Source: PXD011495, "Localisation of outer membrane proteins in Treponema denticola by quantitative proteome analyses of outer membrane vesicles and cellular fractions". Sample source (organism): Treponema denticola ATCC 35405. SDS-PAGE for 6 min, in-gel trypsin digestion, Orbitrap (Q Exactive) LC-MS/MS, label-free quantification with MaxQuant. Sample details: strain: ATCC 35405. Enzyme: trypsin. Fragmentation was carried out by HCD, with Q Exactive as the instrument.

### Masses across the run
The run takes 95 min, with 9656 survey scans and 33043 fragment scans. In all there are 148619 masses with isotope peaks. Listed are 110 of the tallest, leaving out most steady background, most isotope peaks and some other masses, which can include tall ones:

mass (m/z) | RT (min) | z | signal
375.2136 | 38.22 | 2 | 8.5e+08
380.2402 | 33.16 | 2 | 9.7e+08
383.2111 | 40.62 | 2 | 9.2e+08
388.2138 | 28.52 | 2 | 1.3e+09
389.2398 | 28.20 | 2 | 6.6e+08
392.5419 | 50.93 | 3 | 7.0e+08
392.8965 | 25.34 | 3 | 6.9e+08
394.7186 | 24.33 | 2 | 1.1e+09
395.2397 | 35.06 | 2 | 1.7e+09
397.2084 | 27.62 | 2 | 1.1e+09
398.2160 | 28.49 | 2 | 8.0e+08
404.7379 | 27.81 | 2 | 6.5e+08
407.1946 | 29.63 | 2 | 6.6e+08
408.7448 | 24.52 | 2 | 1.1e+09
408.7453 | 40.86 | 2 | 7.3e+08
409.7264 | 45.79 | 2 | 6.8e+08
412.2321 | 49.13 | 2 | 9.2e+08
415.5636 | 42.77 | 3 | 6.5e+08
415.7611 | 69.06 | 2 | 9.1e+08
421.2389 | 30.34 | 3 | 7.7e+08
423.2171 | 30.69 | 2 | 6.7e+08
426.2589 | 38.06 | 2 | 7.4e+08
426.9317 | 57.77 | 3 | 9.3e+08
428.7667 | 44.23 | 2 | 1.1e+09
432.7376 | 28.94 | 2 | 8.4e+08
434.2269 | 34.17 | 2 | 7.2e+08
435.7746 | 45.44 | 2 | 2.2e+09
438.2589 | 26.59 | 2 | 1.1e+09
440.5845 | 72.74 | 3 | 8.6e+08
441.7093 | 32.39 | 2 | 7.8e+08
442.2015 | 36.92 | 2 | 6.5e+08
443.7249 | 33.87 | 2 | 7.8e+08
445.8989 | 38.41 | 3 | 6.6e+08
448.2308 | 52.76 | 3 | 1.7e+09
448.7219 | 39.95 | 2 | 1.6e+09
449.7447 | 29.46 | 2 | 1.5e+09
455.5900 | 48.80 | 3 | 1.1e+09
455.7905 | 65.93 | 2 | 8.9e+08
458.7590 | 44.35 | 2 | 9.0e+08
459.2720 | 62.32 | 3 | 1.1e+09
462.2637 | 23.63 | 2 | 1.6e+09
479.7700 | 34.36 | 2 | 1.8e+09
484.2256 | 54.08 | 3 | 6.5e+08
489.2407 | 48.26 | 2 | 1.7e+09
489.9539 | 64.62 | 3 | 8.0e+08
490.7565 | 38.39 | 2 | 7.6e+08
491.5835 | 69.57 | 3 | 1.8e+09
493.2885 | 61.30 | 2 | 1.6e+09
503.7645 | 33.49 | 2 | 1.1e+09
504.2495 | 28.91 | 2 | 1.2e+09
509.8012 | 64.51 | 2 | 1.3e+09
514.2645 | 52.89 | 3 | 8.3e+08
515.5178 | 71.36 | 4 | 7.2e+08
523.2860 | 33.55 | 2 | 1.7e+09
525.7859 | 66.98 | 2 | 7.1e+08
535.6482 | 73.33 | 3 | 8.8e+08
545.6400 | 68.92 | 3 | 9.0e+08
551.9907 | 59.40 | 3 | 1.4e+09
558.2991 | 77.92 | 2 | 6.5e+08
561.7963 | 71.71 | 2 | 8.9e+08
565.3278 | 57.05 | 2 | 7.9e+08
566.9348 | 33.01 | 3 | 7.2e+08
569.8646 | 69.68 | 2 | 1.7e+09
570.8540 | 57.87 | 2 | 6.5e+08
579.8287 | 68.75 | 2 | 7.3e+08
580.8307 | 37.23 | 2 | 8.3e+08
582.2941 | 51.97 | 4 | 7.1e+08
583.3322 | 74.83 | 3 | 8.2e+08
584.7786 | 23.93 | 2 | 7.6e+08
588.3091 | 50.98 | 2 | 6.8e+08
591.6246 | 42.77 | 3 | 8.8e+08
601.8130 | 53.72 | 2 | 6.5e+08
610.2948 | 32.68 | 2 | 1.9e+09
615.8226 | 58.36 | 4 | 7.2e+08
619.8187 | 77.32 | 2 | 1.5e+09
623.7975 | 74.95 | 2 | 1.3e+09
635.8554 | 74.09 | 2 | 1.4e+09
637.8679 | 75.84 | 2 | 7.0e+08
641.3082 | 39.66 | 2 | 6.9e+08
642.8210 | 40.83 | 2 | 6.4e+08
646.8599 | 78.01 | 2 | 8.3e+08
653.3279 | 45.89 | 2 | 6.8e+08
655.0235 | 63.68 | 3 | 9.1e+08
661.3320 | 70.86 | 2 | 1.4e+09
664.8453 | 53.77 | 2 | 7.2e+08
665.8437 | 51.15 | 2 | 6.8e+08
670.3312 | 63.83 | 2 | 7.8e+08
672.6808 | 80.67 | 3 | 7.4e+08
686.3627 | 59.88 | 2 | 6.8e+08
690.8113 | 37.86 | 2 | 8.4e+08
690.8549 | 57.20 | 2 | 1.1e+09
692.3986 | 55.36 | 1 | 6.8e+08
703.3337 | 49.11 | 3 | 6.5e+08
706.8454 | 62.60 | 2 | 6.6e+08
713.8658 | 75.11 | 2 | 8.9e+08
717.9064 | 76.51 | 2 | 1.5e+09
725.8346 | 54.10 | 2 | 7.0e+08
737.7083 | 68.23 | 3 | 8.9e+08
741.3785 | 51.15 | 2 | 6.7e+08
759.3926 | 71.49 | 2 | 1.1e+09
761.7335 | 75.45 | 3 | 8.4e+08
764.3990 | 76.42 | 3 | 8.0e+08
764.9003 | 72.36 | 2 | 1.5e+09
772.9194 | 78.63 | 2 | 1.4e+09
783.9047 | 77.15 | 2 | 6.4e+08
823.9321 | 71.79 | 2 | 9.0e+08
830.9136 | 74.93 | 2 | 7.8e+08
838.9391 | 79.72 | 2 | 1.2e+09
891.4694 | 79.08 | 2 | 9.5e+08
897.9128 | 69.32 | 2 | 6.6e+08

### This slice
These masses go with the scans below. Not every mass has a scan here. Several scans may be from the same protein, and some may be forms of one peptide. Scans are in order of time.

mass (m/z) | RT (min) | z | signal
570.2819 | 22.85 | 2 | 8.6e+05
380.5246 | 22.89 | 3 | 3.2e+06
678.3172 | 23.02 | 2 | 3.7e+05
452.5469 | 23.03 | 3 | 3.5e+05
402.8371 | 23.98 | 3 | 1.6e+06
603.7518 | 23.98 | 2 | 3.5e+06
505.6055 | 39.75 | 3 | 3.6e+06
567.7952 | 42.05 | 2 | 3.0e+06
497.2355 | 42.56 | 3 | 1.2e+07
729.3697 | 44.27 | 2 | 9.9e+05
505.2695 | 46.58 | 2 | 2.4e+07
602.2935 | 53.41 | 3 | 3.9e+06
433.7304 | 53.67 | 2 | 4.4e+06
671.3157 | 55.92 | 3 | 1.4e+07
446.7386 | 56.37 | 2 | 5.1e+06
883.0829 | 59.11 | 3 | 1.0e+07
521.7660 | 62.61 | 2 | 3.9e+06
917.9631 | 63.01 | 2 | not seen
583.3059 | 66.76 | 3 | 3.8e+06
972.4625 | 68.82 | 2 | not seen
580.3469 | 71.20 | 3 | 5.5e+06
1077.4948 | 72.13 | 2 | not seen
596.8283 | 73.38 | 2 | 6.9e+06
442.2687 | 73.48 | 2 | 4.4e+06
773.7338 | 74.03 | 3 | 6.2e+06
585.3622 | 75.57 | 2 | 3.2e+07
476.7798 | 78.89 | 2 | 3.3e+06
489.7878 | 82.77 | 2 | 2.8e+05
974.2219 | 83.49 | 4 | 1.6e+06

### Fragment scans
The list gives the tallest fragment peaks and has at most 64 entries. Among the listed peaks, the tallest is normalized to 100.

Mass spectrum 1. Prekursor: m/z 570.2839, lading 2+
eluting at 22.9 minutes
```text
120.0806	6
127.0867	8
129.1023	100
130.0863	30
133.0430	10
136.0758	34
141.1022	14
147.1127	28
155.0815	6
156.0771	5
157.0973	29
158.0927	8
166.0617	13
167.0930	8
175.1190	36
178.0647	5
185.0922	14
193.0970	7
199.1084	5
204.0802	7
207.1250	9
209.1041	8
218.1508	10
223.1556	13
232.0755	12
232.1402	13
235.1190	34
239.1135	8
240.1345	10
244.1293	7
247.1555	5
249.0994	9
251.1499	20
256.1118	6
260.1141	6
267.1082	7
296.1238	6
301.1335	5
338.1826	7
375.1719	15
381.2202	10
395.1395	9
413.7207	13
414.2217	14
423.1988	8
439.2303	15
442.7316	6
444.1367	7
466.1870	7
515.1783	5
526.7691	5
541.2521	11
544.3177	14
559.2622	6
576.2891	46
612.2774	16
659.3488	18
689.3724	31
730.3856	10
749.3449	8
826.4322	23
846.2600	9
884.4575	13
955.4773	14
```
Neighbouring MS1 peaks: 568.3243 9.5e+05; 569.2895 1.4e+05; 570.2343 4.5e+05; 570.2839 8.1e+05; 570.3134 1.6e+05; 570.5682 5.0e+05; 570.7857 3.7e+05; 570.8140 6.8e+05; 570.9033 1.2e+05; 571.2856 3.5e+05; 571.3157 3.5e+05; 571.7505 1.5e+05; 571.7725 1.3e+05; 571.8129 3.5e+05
Peptide: SPEHLHTYR
Probability correct: 0.99
Source protein: DNA 3'-5' helicase (TDE_2721, Q73J55)
Fragment ions: 136.0758: immonium Y; 157.0973: a2; 158.0927: y1-NH3; 175.1190: y1; 185.0922: b2; 296.1238: b3-H2O; 338.1826: y2; 413.7207: y6^2; 414.2217: y6^2+i; 439.2303: y3; 526.7691: y8^2; 559.2622: y4-NH3; 576.2891: y4; 689.3724: y5; 826.4322: y6; 955.4773: y7

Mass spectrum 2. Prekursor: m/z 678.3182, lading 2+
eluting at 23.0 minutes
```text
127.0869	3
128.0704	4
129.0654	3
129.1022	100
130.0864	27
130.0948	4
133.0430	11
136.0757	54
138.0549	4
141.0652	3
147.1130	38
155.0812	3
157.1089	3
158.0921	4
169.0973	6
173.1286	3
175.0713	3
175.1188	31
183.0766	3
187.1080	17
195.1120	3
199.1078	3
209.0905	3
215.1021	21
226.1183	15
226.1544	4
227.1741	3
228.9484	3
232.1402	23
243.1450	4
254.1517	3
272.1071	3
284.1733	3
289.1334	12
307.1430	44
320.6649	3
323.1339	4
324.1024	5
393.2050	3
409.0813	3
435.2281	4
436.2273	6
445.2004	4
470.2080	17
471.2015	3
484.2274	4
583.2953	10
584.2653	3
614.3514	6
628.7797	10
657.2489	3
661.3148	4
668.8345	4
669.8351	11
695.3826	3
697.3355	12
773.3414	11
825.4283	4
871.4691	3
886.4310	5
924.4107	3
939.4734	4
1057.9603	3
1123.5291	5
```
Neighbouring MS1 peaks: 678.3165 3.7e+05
Peptide: VDSDNKNIYC(cam)K
Probability correct: 0.99
Source protein: Lipoprotein (TDE_0412, Q73QN1)
Fragment ions: 129.1022: y1-H2O; 130.0864: y1-NH3; 133.0430: immonium C(cam); 136.0757: immonium Y; 147.1130: y1; 187.1080: a2; 215.1021: b2; 243.1450: int(NK); 289.1334: y2-H2O; 307.1430: y2; 324.1024: int(YC(cam)); 470.2080: y3; 583.2953: y4; 628.7797: y10^2; 697.3355: y5; 773.3414: b7; 825.4283: y6; 886.4310: b8; 939.4734: y7; 1123.5291: y9-H2O

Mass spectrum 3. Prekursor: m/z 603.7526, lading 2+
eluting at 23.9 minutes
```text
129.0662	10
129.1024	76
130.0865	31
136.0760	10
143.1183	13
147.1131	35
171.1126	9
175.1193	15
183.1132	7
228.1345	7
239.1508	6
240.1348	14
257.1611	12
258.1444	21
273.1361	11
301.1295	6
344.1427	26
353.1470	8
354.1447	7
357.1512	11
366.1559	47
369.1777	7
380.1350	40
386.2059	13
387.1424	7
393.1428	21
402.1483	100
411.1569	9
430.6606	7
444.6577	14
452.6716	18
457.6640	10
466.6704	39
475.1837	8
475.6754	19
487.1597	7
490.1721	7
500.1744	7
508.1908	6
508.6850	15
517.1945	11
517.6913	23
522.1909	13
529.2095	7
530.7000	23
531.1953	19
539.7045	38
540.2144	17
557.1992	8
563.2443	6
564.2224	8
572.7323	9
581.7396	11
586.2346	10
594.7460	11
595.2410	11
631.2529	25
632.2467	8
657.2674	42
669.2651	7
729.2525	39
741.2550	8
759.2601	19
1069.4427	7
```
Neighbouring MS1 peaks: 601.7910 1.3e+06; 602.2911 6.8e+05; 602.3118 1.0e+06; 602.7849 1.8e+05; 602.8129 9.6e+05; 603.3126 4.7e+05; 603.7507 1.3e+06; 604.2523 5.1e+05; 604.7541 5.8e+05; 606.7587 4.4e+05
Peptide: HYIDDDESGR
Probability correct: 0.90
Source protein: Site-specific recombinase, putative (TDE_2176, Q73KP1)
Fragment ions: 136.0760: immonium Y; 175.1193: y1; 273.1361: a2; 301.1295: b2; 563.2443: y5; 594.7460: p-H2O^2; 595.2410: p-NH3^2; 1069.4427: y9

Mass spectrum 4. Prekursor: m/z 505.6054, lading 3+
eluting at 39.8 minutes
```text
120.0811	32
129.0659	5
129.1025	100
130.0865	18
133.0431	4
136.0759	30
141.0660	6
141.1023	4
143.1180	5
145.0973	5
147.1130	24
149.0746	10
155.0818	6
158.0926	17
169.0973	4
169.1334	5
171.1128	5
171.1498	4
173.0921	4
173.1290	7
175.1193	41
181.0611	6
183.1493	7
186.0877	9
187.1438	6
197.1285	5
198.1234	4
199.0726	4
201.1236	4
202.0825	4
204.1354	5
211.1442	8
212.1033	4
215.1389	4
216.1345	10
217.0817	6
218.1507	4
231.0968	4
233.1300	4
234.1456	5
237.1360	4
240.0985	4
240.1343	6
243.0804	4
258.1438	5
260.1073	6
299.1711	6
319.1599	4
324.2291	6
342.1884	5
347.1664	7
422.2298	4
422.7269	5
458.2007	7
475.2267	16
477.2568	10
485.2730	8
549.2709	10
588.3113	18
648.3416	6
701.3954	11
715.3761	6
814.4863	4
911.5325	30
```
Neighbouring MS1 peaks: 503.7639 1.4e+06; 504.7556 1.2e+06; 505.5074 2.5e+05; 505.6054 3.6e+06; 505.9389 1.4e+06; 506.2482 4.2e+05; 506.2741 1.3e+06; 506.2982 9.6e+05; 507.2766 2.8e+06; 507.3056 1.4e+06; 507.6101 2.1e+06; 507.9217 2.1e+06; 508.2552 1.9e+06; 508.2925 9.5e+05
Peptide: MQESKPLIIQGDR
Probability correct: 0.99
Source protein: DNA 3'-5' helicase (TDE_2721, Q73J55)
Fragment ions: 158.0926: y1-NH3; 175.1193: y1; 243.0804: b2-NH3; 260.1073: b2; 299.1711: int(IQG); 324.2291: int(PLI); 347.1664: y3; 458.2007: y4-NH3; 475.2267: y4; 588.3113: y5; 701.3954: y6; 814.4863: y7; 911.5325: y8

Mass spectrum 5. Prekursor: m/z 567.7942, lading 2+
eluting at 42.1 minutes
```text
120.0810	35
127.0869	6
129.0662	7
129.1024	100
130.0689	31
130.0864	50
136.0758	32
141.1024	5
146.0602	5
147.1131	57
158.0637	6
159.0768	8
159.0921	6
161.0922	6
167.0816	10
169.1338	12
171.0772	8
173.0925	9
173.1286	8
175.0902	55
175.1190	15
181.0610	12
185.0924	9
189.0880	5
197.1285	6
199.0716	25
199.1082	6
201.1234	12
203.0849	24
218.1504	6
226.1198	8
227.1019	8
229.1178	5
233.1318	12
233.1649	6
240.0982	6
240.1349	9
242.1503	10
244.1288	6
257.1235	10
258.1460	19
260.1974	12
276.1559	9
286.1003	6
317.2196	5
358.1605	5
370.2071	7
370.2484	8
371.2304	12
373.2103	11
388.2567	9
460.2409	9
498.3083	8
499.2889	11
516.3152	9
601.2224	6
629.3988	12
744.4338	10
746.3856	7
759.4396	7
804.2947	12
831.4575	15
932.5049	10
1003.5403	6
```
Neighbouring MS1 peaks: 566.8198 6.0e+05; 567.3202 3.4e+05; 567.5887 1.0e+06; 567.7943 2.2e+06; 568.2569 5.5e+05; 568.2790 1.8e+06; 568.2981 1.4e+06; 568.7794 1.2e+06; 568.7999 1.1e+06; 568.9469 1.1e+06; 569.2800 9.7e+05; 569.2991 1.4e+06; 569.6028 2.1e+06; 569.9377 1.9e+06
Peptide: MATSDIQQLK
Probability correct: 0.99
Source protein: ABC transporter, ATP-binding/permease protein (TDE_1311, Q73N45)
Fragment ions: 129.1024: y1-H2O; 130.0864: y1-NH3; 147.1131: y1; 175.0902: a2; 203.0849: b2; 260.1974: y2; 370.2071: int(IQQ); 370.2484: y3-H2O; 371.2304: y3-NH3; 388.2567: y3; 499.2889: y4-NH3; 516.3152: y4; 629.3988: y5; 831.4575: y7; 932.5049: y8; 1003.5403: y9

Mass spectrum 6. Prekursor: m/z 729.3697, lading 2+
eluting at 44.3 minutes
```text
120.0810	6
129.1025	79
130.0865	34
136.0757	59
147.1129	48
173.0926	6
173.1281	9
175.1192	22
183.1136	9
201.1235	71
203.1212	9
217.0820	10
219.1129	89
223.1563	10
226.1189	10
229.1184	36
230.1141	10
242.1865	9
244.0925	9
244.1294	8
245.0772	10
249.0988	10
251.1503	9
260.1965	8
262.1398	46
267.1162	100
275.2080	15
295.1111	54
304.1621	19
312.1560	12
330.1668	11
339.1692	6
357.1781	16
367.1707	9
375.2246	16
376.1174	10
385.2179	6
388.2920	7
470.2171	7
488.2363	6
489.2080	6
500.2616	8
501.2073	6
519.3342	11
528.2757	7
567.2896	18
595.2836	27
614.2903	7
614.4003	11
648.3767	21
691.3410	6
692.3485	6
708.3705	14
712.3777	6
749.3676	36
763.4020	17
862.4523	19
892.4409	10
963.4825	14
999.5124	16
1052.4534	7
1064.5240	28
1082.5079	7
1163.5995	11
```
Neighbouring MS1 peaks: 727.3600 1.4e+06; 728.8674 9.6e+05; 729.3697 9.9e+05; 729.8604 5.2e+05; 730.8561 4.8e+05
Peptide: DLTQHIGTSEIDK with an M+1 precursor
Probability correct: 0.99
Source protein: ABC transporter, ATP-binding/permease protein (TDE_1311, Q73N45)
Fragment ions: 129.1025: y1-H2O; 130.0865: y1-NH3; 147.1129: y1; 201.1235: a2; 229.1184: b2; 244.1294: y2-H2O; 262.1398: y2; 312.1560: b3-H2O; 330.1668: b3; 367.1707: int(TQH); 375.2246: y3; 500.2616: y9^2; 567.2896: a5; 595.2836: b5; 691.3410: b6-NH3; 692.3485: y6; 708.3705: b6; 749.3676: y7; 862.4523: y8; 999.5124: y9; 1082.5079: b10

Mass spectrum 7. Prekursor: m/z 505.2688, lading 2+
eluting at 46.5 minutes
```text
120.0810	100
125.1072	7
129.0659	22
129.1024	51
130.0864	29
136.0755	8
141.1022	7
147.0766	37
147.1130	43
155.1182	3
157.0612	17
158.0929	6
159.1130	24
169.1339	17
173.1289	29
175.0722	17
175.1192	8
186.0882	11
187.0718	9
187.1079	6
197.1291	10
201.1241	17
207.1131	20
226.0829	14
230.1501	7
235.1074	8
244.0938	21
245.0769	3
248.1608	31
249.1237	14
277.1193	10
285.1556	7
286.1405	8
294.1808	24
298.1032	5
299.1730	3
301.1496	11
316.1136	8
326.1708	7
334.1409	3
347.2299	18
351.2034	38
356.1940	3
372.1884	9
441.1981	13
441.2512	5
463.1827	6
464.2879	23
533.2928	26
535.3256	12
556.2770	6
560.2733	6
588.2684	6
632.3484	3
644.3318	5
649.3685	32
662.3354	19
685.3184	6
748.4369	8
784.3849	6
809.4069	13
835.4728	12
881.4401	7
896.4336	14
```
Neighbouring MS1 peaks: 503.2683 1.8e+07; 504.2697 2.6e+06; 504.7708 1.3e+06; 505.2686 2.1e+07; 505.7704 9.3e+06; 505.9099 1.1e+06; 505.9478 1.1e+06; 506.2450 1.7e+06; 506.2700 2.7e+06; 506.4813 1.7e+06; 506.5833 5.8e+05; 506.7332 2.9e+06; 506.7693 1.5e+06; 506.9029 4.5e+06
Peptide: KPVEDFFK
Probability correct: 0.90
Source protein: ABC transporter, ATP-binding/permease protein (TDE_1311, Q73N45)
Fragment ions: 120.0810: immonium F; 129.1024: y1-H2O; 130.0864: y1-NH3; 147.1130: y1; 294.1808: y2; 326.1708: int(PVE); 441.1981: int(PVED); 441.2512: y3; 556.2770: y4; 588.2684: int(PVEDF); 685.3184: y5; 784.3849: y6; 881.4401: y7
Further peaks fit a co-eluting peptide: SSSVNALGFK, charge 2, m/z 505.27; its peaks: 175.0722: b2; 351.2034: y3; 464.2879: y4; 535.3256: y5; 649.3685: y6; 748.4369: y7; 835.4728: y8

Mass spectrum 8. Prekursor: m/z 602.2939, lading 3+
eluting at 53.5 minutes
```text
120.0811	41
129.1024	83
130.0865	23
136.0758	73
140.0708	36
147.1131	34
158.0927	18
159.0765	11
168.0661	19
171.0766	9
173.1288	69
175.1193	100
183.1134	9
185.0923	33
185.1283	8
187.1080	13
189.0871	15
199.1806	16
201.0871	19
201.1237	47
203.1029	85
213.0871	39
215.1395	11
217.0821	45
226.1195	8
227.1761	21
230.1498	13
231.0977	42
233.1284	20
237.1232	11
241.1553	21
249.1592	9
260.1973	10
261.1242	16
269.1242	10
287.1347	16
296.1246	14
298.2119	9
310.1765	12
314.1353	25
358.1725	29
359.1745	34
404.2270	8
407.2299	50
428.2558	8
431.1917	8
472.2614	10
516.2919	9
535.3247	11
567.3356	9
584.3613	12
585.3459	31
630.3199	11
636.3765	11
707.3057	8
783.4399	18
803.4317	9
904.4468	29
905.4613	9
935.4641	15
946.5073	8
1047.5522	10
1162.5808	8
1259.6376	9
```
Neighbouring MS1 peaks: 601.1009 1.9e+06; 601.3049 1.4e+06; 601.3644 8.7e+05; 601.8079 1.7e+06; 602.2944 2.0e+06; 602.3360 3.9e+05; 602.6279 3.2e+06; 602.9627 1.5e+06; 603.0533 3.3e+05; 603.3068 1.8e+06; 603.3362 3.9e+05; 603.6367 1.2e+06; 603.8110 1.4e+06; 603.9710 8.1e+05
Peptide: TETDVPDTYFTKPYK
Probability correct: 0.99
Source protein: Uncharacterized protein (TDE_1533, Q73MH5)
Fragment ions: 120.0811: immonium F; 129.1024: y1-H2O; 130.0865: y1-NH3; 136.0758: immonium Y; 147.1131: y1; 203.1029: a2; 213.0871: b2-H2O; 231.0977: b2; 310.1765: y2; 314.1353: b3-H2O; 407.2299: y3; 535.3247: y4; 630.3199: y10^2; 636.3765: y5; 783.4399: y6; 946.5073: y7; 1047.5522: y8; 1162.5808: y9; 1259.6376: y10

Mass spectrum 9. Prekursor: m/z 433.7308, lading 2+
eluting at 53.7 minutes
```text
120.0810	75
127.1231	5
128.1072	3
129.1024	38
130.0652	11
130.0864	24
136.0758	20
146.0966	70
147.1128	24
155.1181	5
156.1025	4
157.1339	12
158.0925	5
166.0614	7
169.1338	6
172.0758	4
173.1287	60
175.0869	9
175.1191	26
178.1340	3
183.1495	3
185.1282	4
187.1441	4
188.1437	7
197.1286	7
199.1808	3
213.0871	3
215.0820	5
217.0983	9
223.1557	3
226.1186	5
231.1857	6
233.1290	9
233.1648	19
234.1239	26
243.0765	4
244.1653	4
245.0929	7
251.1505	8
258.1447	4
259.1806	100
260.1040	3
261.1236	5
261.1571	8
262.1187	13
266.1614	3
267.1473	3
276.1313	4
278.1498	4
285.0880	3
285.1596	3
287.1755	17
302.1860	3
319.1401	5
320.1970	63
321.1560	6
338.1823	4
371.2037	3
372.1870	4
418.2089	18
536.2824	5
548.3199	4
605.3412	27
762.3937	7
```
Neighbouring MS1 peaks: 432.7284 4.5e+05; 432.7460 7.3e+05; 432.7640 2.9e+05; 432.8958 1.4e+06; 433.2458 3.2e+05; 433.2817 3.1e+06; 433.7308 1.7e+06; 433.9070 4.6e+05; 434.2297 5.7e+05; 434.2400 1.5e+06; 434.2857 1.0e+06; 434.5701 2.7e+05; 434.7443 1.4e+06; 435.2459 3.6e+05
Peptide: NFGIPYR
Probability correct: 0.95
Source protein: DNA 3'-5' helicase (TDE_0085, Q73RK3)
Fragment ions: 120.0810: immonium F; 136.0758: immonium Y; 158.0925: y1-NH3; 175.1191: y1; 234.1239: a2; 245.0929: b2-NH3; 262.1187: b2; 319.1401: b3; 321.1560: y2-NH3; 338.1823: y2; 418.2089: y3-NH3; 548.3199: y4; 605.3412: y5

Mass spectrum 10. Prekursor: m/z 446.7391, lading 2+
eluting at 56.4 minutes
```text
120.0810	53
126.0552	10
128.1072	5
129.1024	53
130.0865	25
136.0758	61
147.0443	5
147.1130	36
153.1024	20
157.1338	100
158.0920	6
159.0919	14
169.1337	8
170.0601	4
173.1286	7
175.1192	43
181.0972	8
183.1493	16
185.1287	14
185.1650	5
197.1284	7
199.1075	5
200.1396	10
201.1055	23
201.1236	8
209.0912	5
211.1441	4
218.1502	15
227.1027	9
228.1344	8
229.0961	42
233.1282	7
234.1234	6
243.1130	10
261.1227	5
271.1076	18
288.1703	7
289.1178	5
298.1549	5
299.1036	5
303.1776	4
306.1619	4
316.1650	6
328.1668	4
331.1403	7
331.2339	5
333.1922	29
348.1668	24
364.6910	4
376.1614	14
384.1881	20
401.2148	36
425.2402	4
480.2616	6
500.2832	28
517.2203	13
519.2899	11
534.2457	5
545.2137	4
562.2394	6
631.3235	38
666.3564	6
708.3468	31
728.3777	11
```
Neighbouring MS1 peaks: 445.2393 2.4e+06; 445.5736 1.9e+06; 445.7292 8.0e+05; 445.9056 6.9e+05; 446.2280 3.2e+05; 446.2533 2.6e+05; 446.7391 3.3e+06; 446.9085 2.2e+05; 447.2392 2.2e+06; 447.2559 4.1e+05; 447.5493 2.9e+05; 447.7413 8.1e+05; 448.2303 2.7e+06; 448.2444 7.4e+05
Peptide: ALGGNFWK
Probability correct: 0.65
Source protein: Uncharacterized protein (TDE_1527, Q73MI1), if the peptide is right
Fragment ions: 120.0810: immonium F; 129.1024: y1-H2O; 130.0865: y1-NH3; 147.1130: y1; 157.1338: a2; 159.0919: immonium W; 185.1287: b2; 228.1344: int(LGG); 316.1650: y2-NH3; 333.1922: y2; 376.1614: int(GGNF); 480.2616: y3; 708.3468: y6

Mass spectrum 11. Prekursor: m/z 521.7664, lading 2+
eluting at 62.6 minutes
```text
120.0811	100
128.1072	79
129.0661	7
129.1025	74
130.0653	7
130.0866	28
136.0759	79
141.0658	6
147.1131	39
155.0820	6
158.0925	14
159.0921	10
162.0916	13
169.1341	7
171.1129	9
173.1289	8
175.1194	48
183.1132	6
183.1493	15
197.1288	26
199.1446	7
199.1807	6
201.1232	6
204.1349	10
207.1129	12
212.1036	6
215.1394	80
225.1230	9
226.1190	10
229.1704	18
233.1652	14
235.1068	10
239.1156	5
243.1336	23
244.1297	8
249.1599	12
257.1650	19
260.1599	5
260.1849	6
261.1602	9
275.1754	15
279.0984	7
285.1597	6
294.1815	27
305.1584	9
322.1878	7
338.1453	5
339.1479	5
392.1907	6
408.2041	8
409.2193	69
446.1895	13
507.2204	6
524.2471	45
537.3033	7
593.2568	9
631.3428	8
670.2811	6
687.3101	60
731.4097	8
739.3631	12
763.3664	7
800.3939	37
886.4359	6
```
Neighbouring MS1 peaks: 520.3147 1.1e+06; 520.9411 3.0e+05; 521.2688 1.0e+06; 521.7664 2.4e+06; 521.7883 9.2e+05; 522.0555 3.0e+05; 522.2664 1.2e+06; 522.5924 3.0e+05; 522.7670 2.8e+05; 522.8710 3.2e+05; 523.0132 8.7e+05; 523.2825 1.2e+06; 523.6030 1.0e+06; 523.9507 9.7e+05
Peptide: ELLYDSFR
Probability correct: 0.98
Source protein: DNA 3'-5' helicase (TDE_2721, Q73J55)
Fragment ions: 120.0811: immonium F; 136.0759: immonium Y; 158.0925: y1-NH3; 175.1194: y1; 207.1129: int(SF-CO); 215.1394: a2; 225.1230: b2-H2O; 235.1068: int(SF); 243.1336: b2; 279.0984: int(YD); 305.1584: y2-NH3; 322.1878: y2; 392.1907: y3-NH3; 409.2193: y3; 507.2204: y4-NH3; 524.2471: y4; 670.2811: y5-NH3; 687.3101: y5; 800.3939: y6

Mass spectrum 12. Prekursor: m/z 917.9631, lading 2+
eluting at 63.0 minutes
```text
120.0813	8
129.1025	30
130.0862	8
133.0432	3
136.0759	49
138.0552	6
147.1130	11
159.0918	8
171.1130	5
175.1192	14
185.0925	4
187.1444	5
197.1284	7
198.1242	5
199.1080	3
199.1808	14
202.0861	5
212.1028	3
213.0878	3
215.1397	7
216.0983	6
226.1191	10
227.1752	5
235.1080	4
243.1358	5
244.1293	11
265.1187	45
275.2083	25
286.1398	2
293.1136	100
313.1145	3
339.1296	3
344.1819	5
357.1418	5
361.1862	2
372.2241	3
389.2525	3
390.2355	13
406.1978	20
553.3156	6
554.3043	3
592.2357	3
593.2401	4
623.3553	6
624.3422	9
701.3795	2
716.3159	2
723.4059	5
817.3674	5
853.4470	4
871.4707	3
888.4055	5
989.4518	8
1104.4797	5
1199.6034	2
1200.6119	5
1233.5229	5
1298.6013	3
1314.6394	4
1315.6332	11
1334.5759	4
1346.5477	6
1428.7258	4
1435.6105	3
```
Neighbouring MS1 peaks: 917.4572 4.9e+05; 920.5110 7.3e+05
Peptide: not identified

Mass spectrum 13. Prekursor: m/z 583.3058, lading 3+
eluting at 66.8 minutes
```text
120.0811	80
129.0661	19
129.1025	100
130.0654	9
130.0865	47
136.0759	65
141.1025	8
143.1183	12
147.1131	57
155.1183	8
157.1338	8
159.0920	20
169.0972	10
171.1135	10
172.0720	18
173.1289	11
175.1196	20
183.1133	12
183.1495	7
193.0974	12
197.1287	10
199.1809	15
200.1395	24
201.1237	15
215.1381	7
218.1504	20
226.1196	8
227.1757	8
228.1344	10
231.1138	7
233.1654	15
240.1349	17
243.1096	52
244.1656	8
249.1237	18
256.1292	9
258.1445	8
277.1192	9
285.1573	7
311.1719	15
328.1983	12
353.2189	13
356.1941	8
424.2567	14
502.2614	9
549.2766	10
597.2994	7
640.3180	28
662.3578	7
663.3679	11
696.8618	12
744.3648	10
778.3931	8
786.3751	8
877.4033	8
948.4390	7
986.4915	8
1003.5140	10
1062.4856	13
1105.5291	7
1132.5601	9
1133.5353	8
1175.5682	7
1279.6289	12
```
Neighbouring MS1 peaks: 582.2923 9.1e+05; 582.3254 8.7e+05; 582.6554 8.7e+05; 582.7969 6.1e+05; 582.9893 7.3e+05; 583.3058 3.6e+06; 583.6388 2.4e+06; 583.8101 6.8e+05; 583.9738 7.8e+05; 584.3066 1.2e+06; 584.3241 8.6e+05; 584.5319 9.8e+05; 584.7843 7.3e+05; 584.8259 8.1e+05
Peptide: AGNLIFESLRDEANAK
Probability correct: 0.99
Source protein: DNA 3'-5' helicase (TDE_0085, Q73RK3)
Fragment ions: 120.0811: immonium F; 129.0661: b2; 129.1025: y1-H2O; 130.0865: y1-NH3; 147.1131: y1; 200.1395: y2-H2O; 201.1237: y2-NH3; 218.1504: y2; 243.1096: b3; 285.1573: int(GNL); 328.1983: a4; 356.1941: b4; 502.2614: y9^2; 640.3180: y11^2; 696.8618: y12^2; 786.3751: y7-NH3; 986.4915: y9-NH3; 1003.5140: y9; 1132.5601: y10; 1279.6289: y11

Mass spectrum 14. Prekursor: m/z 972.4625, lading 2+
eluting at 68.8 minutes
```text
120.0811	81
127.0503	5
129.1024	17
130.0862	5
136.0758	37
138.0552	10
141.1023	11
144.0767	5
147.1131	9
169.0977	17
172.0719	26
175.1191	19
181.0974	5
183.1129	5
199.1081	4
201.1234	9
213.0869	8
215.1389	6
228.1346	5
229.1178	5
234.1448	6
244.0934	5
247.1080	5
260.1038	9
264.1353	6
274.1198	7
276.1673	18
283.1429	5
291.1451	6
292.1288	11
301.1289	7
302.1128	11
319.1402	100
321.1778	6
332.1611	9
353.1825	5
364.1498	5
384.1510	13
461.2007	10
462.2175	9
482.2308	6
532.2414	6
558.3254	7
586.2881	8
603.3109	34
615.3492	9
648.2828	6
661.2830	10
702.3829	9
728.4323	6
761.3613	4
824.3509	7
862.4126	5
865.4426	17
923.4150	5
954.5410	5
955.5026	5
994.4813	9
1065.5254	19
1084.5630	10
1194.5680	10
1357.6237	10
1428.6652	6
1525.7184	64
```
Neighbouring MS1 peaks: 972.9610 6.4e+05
Peptide: NGFVPAYEAEYVPTETR with an M+1 precursor
Probability correct: 0.99
Source protein: DNA 3'-5' helicase (TDE_0085, Q73RK3)
Fragment ions: 120.0811: immonium F; 136.0758: immonium Y; 141.1023: int(PA-CO); 144.0767: a2; 169.0977: int(PA); 172.0719: b2; 175.1191: y1; 181.0974: int(PT-H2O); 199.1081: int(PT); 276.1673: y2; 291.1451: a3; 301.1289: b3-H2O; 302.1128: b3-NH3; 319.1402: b3; 332.1611: int(PAY); 364.1498: int(AYE); 461.2007: int(PAYE); 532.2414: int(PAYEA); 603.3109: y5; 661.2830: int(PAYEAE); 702.3829: y6; 865.4426: y7; 994.4813: y8; 1065.5254: y9; 1194.5680: y10; 1357.6237: y11; 1428.6652: y12; 1525.7184: y13

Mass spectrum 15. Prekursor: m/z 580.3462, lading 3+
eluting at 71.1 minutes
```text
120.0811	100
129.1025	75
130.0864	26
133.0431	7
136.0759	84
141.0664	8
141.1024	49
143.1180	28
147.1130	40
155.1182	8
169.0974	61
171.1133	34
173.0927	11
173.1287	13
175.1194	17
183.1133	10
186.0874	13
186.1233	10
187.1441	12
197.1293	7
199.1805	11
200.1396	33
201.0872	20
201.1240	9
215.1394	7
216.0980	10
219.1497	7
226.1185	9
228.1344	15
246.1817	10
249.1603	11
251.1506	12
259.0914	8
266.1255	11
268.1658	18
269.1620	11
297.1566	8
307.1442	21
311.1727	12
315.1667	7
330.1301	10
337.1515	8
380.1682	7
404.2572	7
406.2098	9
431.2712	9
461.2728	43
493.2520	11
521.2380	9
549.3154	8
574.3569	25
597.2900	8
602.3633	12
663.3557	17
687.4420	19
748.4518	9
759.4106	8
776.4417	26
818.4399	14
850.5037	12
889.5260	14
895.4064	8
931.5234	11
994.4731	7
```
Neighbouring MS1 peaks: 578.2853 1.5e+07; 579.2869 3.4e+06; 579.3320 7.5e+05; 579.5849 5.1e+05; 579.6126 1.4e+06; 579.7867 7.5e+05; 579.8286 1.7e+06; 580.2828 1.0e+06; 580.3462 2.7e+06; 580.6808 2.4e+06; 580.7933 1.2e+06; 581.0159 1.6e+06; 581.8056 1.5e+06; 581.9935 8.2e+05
Peptide: IGIIHQNIYLIGGTVK
Probability correct: 0.99
Source protein: ABC transporter, ATP-binding/permease protein (TDE_1311, Q73N45)
Fragment ions: 129.1025: y1-H2O; 130.0864: y1-NH3; 136.0759: immonium Y; 143.1180: a2; 147.1130: y1; 171.1133: b2; 216.0980: int(GGT); 228.1344: int(IGG); 246.1817: y2; 315.1667: int(GGTV); 380.1682: int(HQN); 461.2728: y5; 493.2520: int(IHQN); 574.3569: y6; 687.4420: y7; 748.4518: a7; 759.4106: b7-NH3; 776.4417: b7; 850.5037: y8; 889.5260: b8

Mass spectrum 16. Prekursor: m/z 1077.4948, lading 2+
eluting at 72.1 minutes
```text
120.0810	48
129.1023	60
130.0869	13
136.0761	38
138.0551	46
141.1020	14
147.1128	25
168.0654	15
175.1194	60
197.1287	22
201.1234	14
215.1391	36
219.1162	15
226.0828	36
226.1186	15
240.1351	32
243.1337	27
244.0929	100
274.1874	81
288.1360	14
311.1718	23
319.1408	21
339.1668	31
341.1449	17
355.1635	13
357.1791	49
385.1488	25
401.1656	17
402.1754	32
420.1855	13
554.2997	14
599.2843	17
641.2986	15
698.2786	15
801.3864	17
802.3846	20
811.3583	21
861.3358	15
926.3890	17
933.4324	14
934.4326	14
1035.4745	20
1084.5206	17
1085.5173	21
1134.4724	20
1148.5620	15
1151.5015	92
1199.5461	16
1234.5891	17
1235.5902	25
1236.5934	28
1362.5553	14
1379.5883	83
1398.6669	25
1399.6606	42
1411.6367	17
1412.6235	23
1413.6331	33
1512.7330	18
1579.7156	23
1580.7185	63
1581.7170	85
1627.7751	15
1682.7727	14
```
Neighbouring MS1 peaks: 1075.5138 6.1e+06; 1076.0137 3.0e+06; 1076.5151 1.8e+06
Peptide: LENGFTIPMPQDENNYSGK
Probability correct: 0.90
Source protein: HicB family protein (TDE_0481, Q73QG2)
Fragment ions: 120.0810: immonium F; 129.1023: y1-H2O; 130.0869: y1-NH3; 136.0761: immonium Y; 147.1128: y1; 215.1391: a2; 243.1337: b2; 319.1408: int(NGF); 339.1668: b3-H2O; 341.1449: int(PQD); 357.1791: b3; 420.1855: int(NGFT); 698.2786: int(PMPQDE); 811.3583: y7; 926.3890: y8; 1134.4724: y10-NH3; 1151.5015: y10; 1362.5553: y12-NH3; 1379.5883: y12

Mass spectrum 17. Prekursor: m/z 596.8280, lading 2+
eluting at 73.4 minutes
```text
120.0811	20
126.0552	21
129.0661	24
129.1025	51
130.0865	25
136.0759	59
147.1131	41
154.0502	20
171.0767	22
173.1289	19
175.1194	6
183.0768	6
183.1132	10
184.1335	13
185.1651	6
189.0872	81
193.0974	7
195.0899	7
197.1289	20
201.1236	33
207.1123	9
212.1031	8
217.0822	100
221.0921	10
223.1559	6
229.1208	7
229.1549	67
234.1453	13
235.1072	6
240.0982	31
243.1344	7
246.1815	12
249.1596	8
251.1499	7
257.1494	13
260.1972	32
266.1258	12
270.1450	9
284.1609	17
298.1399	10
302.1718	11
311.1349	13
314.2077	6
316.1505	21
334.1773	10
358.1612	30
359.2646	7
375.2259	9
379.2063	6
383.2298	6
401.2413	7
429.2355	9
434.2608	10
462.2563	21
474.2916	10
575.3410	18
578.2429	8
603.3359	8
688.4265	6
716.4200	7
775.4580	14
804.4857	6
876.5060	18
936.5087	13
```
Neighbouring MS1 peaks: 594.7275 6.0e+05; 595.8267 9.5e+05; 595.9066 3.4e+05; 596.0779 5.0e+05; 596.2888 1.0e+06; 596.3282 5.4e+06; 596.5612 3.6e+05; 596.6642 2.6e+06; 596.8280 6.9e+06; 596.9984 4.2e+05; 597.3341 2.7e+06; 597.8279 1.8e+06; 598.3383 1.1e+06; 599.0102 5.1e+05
Peptide: SEVTSILSDIK with an M+1 precursor
Probability correct: 0.99
Source protein: Uncharacterized protein (TDE_1527, Q73MI1)
Fragment ions: 129.1025: y1-H2O; 130.0865: y1-NH3; 147.1131: y1; 189.0872: a2; 217.0822: b2; 260.1972: y2; 284.1609: int(TSI-H2O); 298.1399: b3-H2O; 302.1718: int(TSI); 314.2077: int(SIL); 316.1505: b3; 375.2259: y3; 401.2413: int(VTSI); 429.2355: int(ILSD); 462.2563: y4; 575.3410: y5; 688.4265: y6; 775.4580: y7; 876.5060: y8

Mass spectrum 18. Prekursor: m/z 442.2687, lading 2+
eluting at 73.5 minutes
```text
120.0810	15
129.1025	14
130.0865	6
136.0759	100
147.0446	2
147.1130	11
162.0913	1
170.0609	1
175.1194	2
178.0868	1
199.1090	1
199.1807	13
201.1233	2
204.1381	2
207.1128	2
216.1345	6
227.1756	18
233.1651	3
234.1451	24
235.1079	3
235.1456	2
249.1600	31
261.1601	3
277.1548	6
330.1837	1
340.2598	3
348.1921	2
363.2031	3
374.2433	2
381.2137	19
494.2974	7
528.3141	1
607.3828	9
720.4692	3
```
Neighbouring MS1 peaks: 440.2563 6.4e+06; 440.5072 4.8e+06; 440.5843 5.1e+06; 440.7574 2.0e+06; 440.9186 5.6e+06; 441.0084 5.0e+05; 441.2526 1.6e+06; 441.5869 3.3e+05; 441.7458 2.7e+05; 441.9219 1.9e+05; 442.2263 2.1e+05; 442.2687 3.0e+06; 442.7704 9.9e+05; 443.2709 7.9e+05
Peptide: YLLLFSK
Probability correct: 0.99
Source protein: Uncharacterized protein (TDE_1527, Q73MI1)
Fragment ions: 120.0810: immonium F; 129.1025: y1-H2O; 130.0865: y1-NH3; 136.0759: immonium Y; 147.1130: y1; 199.1807: int(LL-CO); 207.1128: int(FS-CO); 216.1345: y2-H2O; 227.1756: int(LL); 233.1651: int(LF-CO); 234.1451: y2; 235.1079: int(FS); 249.1600: a2; 261.1601: int(LF); 277.1548: b2; 330.1837: int(LFS-H2O); 340.2598: int(LLL); 348.1921: int(LFS); 363.2031: y3-H2O; 374.2433: int(LLF); 381.2137: y3; 494.2974: y4; 607.3828: y5; 720.4692: y6

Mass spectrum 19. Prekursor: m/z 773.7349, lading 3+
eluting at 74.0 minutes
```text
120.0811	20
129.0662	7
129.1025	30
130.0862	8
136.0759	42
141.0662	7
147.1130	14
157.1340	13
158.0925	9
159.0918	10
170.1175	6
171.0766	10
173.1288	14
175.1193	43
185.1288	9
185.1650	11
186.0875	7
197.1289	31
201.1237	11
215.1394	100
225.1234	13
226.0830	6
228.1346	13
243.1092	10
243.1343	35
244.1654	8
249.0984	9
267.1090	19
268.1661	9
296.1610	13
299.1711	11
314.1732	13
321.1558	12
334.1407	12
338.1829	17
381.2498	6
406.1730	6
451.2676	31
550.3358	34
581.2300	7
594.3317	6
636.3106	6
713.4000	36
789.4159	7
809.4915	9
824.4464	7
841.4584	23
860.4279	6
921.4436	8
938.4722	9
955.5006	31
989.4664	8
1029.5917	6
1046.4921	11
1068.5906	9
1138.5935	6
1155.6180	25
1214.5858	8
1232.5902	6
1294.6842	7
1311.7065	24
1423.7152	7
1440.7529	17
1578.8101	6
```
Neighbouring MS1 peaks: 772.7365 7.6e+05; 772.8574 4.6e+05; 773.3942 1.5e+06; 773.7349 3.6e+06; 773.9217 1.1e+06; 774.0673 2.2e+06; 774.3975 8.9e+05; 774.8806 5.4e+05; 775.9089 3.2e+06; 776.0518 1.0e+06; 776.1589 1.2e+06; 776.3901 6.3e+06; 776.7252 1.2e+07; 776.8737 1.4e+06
Peptide: ELALNAEHEGVSLNQYVLYR with an M+1 precursor
Probability correct: 0.99
Source protein: HicB family protein (TDE_0481, Q73QG2)
Fragment ions: 136.0759: immonium Y; 157.1340: int(LA-CO); 158.0925: y1-NH3; 173.1288: int(SL-CO); 175.1193: y1; 185.1288: int(LA); 186.0875: int(NA); 201.1237: int(SL); 215.1394: a2; 225.1234: b2-H2O; 228.1346: int(LN); 243.1092: int(NQ); 243.1343: b2; 249.0984: int(EH-H2O); 267.1090: int(EH); 296.1610: b3-H2O; 299.1711: int(ALN); 314.1732: b3; 321.1558: y2-NH3; 338.1829: y2; 406.1730: int(NQY); 451.2676: y3; 550.3358: y4; 594.3317: b6-H2O; 713.4000: y5; 789.4159: y13^2; 841.4584: y6; 860.4279: b8-H2O; 938.4722: y7-NH3; 955.5006: y7; 989.4664: b9-H2O; 1046.4921: b10-H2O; 1068.5906: y8; 1138.5935: y9-NH3; 1155.6180: y9; 1232.5902: b12-H2O; 1294.6842: y11-NH3; 1311.7065: y11; 1423.7152: y12-NH3; 1440.7529: y12

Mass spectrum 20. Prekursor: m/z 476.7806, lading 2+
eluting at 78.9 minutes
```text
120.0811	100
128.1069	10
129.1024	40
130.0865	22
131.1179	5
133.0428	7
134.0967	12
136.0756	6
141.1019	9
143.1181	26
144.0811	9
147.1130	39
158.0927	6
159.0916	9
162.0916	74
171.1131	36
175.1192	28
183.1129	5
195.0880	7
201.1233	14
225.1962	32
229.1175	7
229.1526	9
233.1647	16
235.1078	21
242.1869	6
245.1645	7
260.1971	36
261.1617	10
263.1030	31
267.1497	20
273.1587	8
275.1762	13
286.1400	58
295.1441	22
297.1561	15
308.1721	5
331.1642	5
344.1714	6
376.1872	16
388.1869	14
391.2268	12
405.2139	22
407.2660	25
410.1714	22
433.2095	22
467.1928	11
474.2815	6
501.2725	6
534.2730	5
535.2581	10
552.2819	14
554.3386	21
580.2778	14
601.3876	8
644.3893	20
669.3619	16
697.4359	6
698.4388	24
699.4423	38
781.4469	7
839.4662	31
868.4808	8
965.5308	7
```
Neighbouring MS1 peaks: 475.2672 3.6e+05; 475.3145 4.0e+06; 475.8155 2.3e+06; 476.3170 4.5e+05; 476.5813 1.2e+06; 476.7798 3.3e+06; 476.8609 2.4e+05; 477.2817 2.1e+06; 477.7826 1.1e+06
Peptide: IGLDFFLK
Probability correct: 0.99
Source protein: DNA 3'-5' helicase (TDE_0085, Q73RK3)
Fragment ions: 120.0811: immonium F; 129.1024: y1-H2O; 130.0865: y1-NH3; 143.1181: a2; 147.1130: y1; 171.1131: b2; 242.1869: y2-H2O; 260.1971: y2; 286.1400: int(GLD); 376.1872: int(LDF); 407.2660: y3; 410.1714: int(DFF); 433.2095: int(GLDF); 554.3386: y4; 669.3619: y5; 839.4662: y7

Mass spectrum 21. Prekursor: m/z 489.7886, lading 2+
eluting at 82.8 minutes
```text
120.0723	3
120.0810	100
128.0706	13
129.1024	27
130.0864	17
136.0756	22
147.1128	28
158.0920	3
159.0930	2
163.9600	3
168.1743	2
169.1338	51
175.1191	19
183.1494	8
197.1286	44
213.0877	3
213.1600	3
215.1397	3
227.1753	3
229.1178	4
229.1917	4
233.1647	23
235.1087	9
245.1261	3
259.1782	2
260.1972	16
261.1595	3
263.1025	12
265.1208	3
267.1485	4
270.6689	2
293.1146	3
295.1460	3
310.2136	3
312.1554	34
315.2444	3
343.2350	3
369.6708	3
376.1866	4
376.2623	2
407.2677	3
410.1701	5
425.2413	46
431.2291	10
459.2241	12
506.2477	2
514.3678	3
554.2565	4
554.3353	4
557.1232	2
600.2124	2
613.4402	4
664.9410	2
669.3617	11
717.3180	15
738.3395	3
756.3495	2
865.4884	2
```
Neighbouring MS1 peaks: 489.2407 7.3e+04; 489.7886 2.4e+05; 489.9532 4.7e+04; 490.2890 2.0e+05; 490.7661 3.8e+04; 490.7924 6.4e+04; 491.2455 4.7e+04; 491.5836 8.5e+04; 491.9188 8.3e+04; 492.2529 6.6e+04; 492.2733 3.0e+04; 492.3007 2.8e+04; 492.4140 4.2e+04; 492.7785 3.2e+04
Against scan 20, this peptide measures about 26.02 Da heavier. Recurring here: scan 20's y1, y2, y3, y4 and y5. Moved by the same mass: that scan's b2 to 197.1286.
Peptide: (+26)-IGLDFFLK
Probability correct: 0.90
Source protein: DNA 3'-5' helicase (TDE_0085, Q73RK3)
Fragment ions: 120.0810: immonium F; 129.1024: y1-H2O; 130.0864: y1-NH3; 147.1128: y1; 169.1338: a2; 197.1286: b2; 229.1178: int(LD); 233.1647: int(FL-CO); 235.1087: int(DF-CO); 260.1972: y2; 261.1595: int(FL); 263.1025: int(DF); 267.1485: int(FF-CO); 295.1460: int(FF); 310.2136: b3; 376.1866: int(LDF); 407.2677: y3; 410.1701: int(DFF); 425.2413: b4; 554.3353: y4; 669.3617: y5

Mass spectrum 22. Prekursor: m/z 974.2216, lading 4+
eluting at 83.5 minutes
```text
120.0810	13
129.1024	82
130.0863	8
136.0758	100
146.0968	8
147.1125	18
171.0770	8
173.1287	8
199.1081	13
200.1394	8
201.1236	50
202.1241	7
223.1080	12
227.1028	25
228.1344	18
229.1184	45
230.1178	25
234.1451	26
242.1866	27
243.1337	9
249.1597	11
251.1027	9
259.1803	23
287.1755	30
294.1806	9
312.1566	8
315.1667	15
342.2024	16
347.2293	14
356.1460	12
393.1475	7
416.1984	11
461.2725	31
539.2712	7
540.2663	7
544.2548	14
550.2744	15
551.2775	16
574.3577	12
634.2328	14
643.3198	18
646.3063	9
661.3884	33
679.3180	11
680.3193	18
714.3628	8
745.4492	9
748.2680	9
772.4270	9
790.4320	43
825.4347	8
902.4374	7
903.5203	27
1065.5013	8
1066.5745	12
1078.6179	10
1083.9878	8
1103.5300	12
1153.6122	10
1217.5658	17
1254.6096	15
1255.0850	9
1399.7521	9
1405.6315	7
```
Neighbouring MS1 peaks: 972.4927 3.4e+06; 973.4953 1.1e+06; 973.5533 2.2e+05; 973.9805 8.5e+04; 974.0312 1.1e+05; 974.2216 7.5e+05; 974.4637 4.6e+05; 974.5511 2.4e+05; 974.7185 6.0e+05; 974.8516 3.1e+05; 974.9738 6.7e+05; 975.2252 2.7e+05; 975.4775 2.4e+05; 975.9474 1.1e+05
Peptide: DILKPEEYDNPEYFFEHLIDMTSYLESINLSK with an M+1 precursor
Probability correct: 0.99
Source protein: Uncharacterized protein (TDE_1527, Q73MI1)
Fragment ions: 120.0810: immonium F; 129.1024: y1-H2O; 130.0863: y1-NH3; 136.0758: immonium Y; 147.1125: y1; 199.1081: int(PE-CO); 200.1394: int(IN-CO); 201.1236: a2; 223.1080: int(SY-CO); 227.1028: int(PE); 228.1344: int(IN); 229.1184: b2; 234.1451: y2; 242.1866: int(LK); 243.1337: int(LE); 251.1027: int(SY); 315.1667: int(SIN); 342.2024: b3; 347.2293: y3; 356.1460: int(PEE); 461.2725: y4; 574.3577: y5; 634.2328: int(PEEYD); 661.3884: y6; 772.4270: y7-H2O; 790.4320: y7; 825.4347: b7; 903.5203: y8; 1066.5745: y9; 1083.9878: b17^2; 1103.5300: b9; 1153.6122: y10; 1217.5658: b10; 1405.6315: b23-NH3^2

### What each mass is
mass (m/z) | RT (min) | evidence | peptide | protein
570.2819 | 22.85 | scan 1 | SPEHLHTYR | DNA 3'-5' helicase (Q73J55)
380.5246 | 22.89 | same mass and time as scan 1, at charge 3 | SPEHLHTYR | DNA 3'-5' helicase (Q73J55)
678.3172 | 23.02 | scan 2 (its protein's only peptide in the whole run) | VDSDNKNIYC(cam)K | Lipoprotein (Q73QN1) (rests on one peptide)
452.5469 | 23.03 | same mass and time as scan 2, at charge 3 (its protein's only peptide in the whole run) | VDSDNKNIYC(cam)K | Lipoprotein (Q73QN1) (rests on one peptide)
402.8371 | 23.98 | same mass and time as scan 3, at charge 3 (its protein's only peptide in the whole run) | HYIDDDESGR | Site-specific recombinase, putative (Q73KP1) (rests on one peptide)
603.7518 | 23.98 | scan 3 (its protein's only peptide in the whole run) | HYIDDDESGR | Site-specific recombinase, putative (Q73KP1) (rests on one peptide)
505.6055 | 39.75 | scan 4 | MQESKPLIIQGDR | DNA 3'-5' helicase (Q73J55)
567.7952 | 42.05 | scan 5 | MATSDIQQLK | ABC transporter, ATP-binding/permease protein (Q73N45)
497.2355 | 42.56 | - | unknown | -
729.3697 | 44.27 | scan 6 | DLTQHIGTSEIDK with an M+1 precursor | ABC transporter, ATP-binding/permease protein (Q73N45)
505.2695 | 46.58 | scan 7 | KPVEDFFK | ABC transporter, ATP-binding/permease protein (Q73N45)
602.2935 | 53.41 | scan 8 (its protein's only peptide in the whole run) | TETDVPDTYFTKPYK | Uncharacterized protein (Q73MH5) (rests on one peptide)
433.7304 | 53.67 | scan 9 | NFGIPYR | DNA 3'-5' helicase (Q73RK3)
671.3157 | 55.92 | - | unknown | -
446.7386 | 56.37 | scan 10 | ALGGNFWK (uncertain) | Uncharacterized protein (Q73MI1), if the peptide is right
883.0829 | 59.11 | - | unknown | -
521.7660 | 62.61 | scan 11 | ELLYDSFR | DNA 3'-5' helicase (Q73J55)
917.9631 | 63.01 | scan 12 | unknown | -
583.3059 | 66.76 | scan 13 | AGNLIFESLRDEANAK | DNA 3'-5' helicase (Q73RK3)
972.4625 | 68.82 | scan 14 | NGFVPAYEAEYVPTETR with an M+1 precursor | DNA 3'-5' helicase (Q73RK3)
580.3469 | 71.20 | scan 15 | IGIIHQNIYLIGGTVK | ABC transporter, ATP-binding/permease protein (Q73N45)
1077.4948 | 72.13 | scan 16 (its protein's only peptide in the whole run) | LENGFTIPMPQDENNYSGK | HicB family protein (Q73QG2) (rests on one peptide)
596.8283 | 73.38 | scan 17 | SEVTSILSDIK with an M+1 precursor | Uncharacterized protein (Q73MI1)
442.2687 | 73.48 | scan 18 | YLLLFSK | Uncharacterized protein (Q73MI1)
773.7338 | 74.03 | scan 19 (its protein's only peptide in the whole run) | ELALNAEHEGVSLNQYVLYR with an M+1 precursor | HicB family protein (Q73QG2) (rests on one peptide)
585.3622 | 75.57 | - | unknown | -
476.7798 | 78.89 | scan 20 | IGLDFFLK | DNA 3'-5' helicase (Q73RK3)
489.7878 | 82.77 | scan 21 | (+26)-IGLDFFLK | DNA 3'-5' helicase (Q73RK3)
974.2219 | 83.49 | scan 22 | DILKPEEYDNPEYFFEHLIDMTSYLESINLSK with an M+1 precursor | Uncharacterized protein (Q73MI1)

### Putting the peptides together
- Scans 1, 4 and 11: 3 peptides of DNA 3'-5' helicase (TDE_2721, Q73J55). These scans cover residues 1-13, 40-48 and 490-497 of its 590 residues.
- Scans 5, 6, 7 and 15: 4 peptides of ABC transporter, ATP-binding/permease protein (TDE_1311, Q73N45). These scans cover residues 113-122, 300-307, 400-415 and 441-453 of its 534 residues.
- Scans 9, 13, 14, 20 and 21: 4 peptides of DNA 3'-5' helicase (TDE_0085, Q73RK3). These scans cover residues 137-144, 461-477, 564-570 and 798-813 of its 1139 residues.
- Scans 16 and 19: 2 peptides of HicB family protein (TDE_0481, Q73QG2). These scans cover residues 62-80 and 92-111 of its 113 residues.
- Scans 17, 18 and 22: 3 peptides of Uncharacterized protein (TDE_1527, Q73MI1). These scans cover residues 56-66, 92-98 and 132-163 of its 303 residues. Scan 10 may belong here too.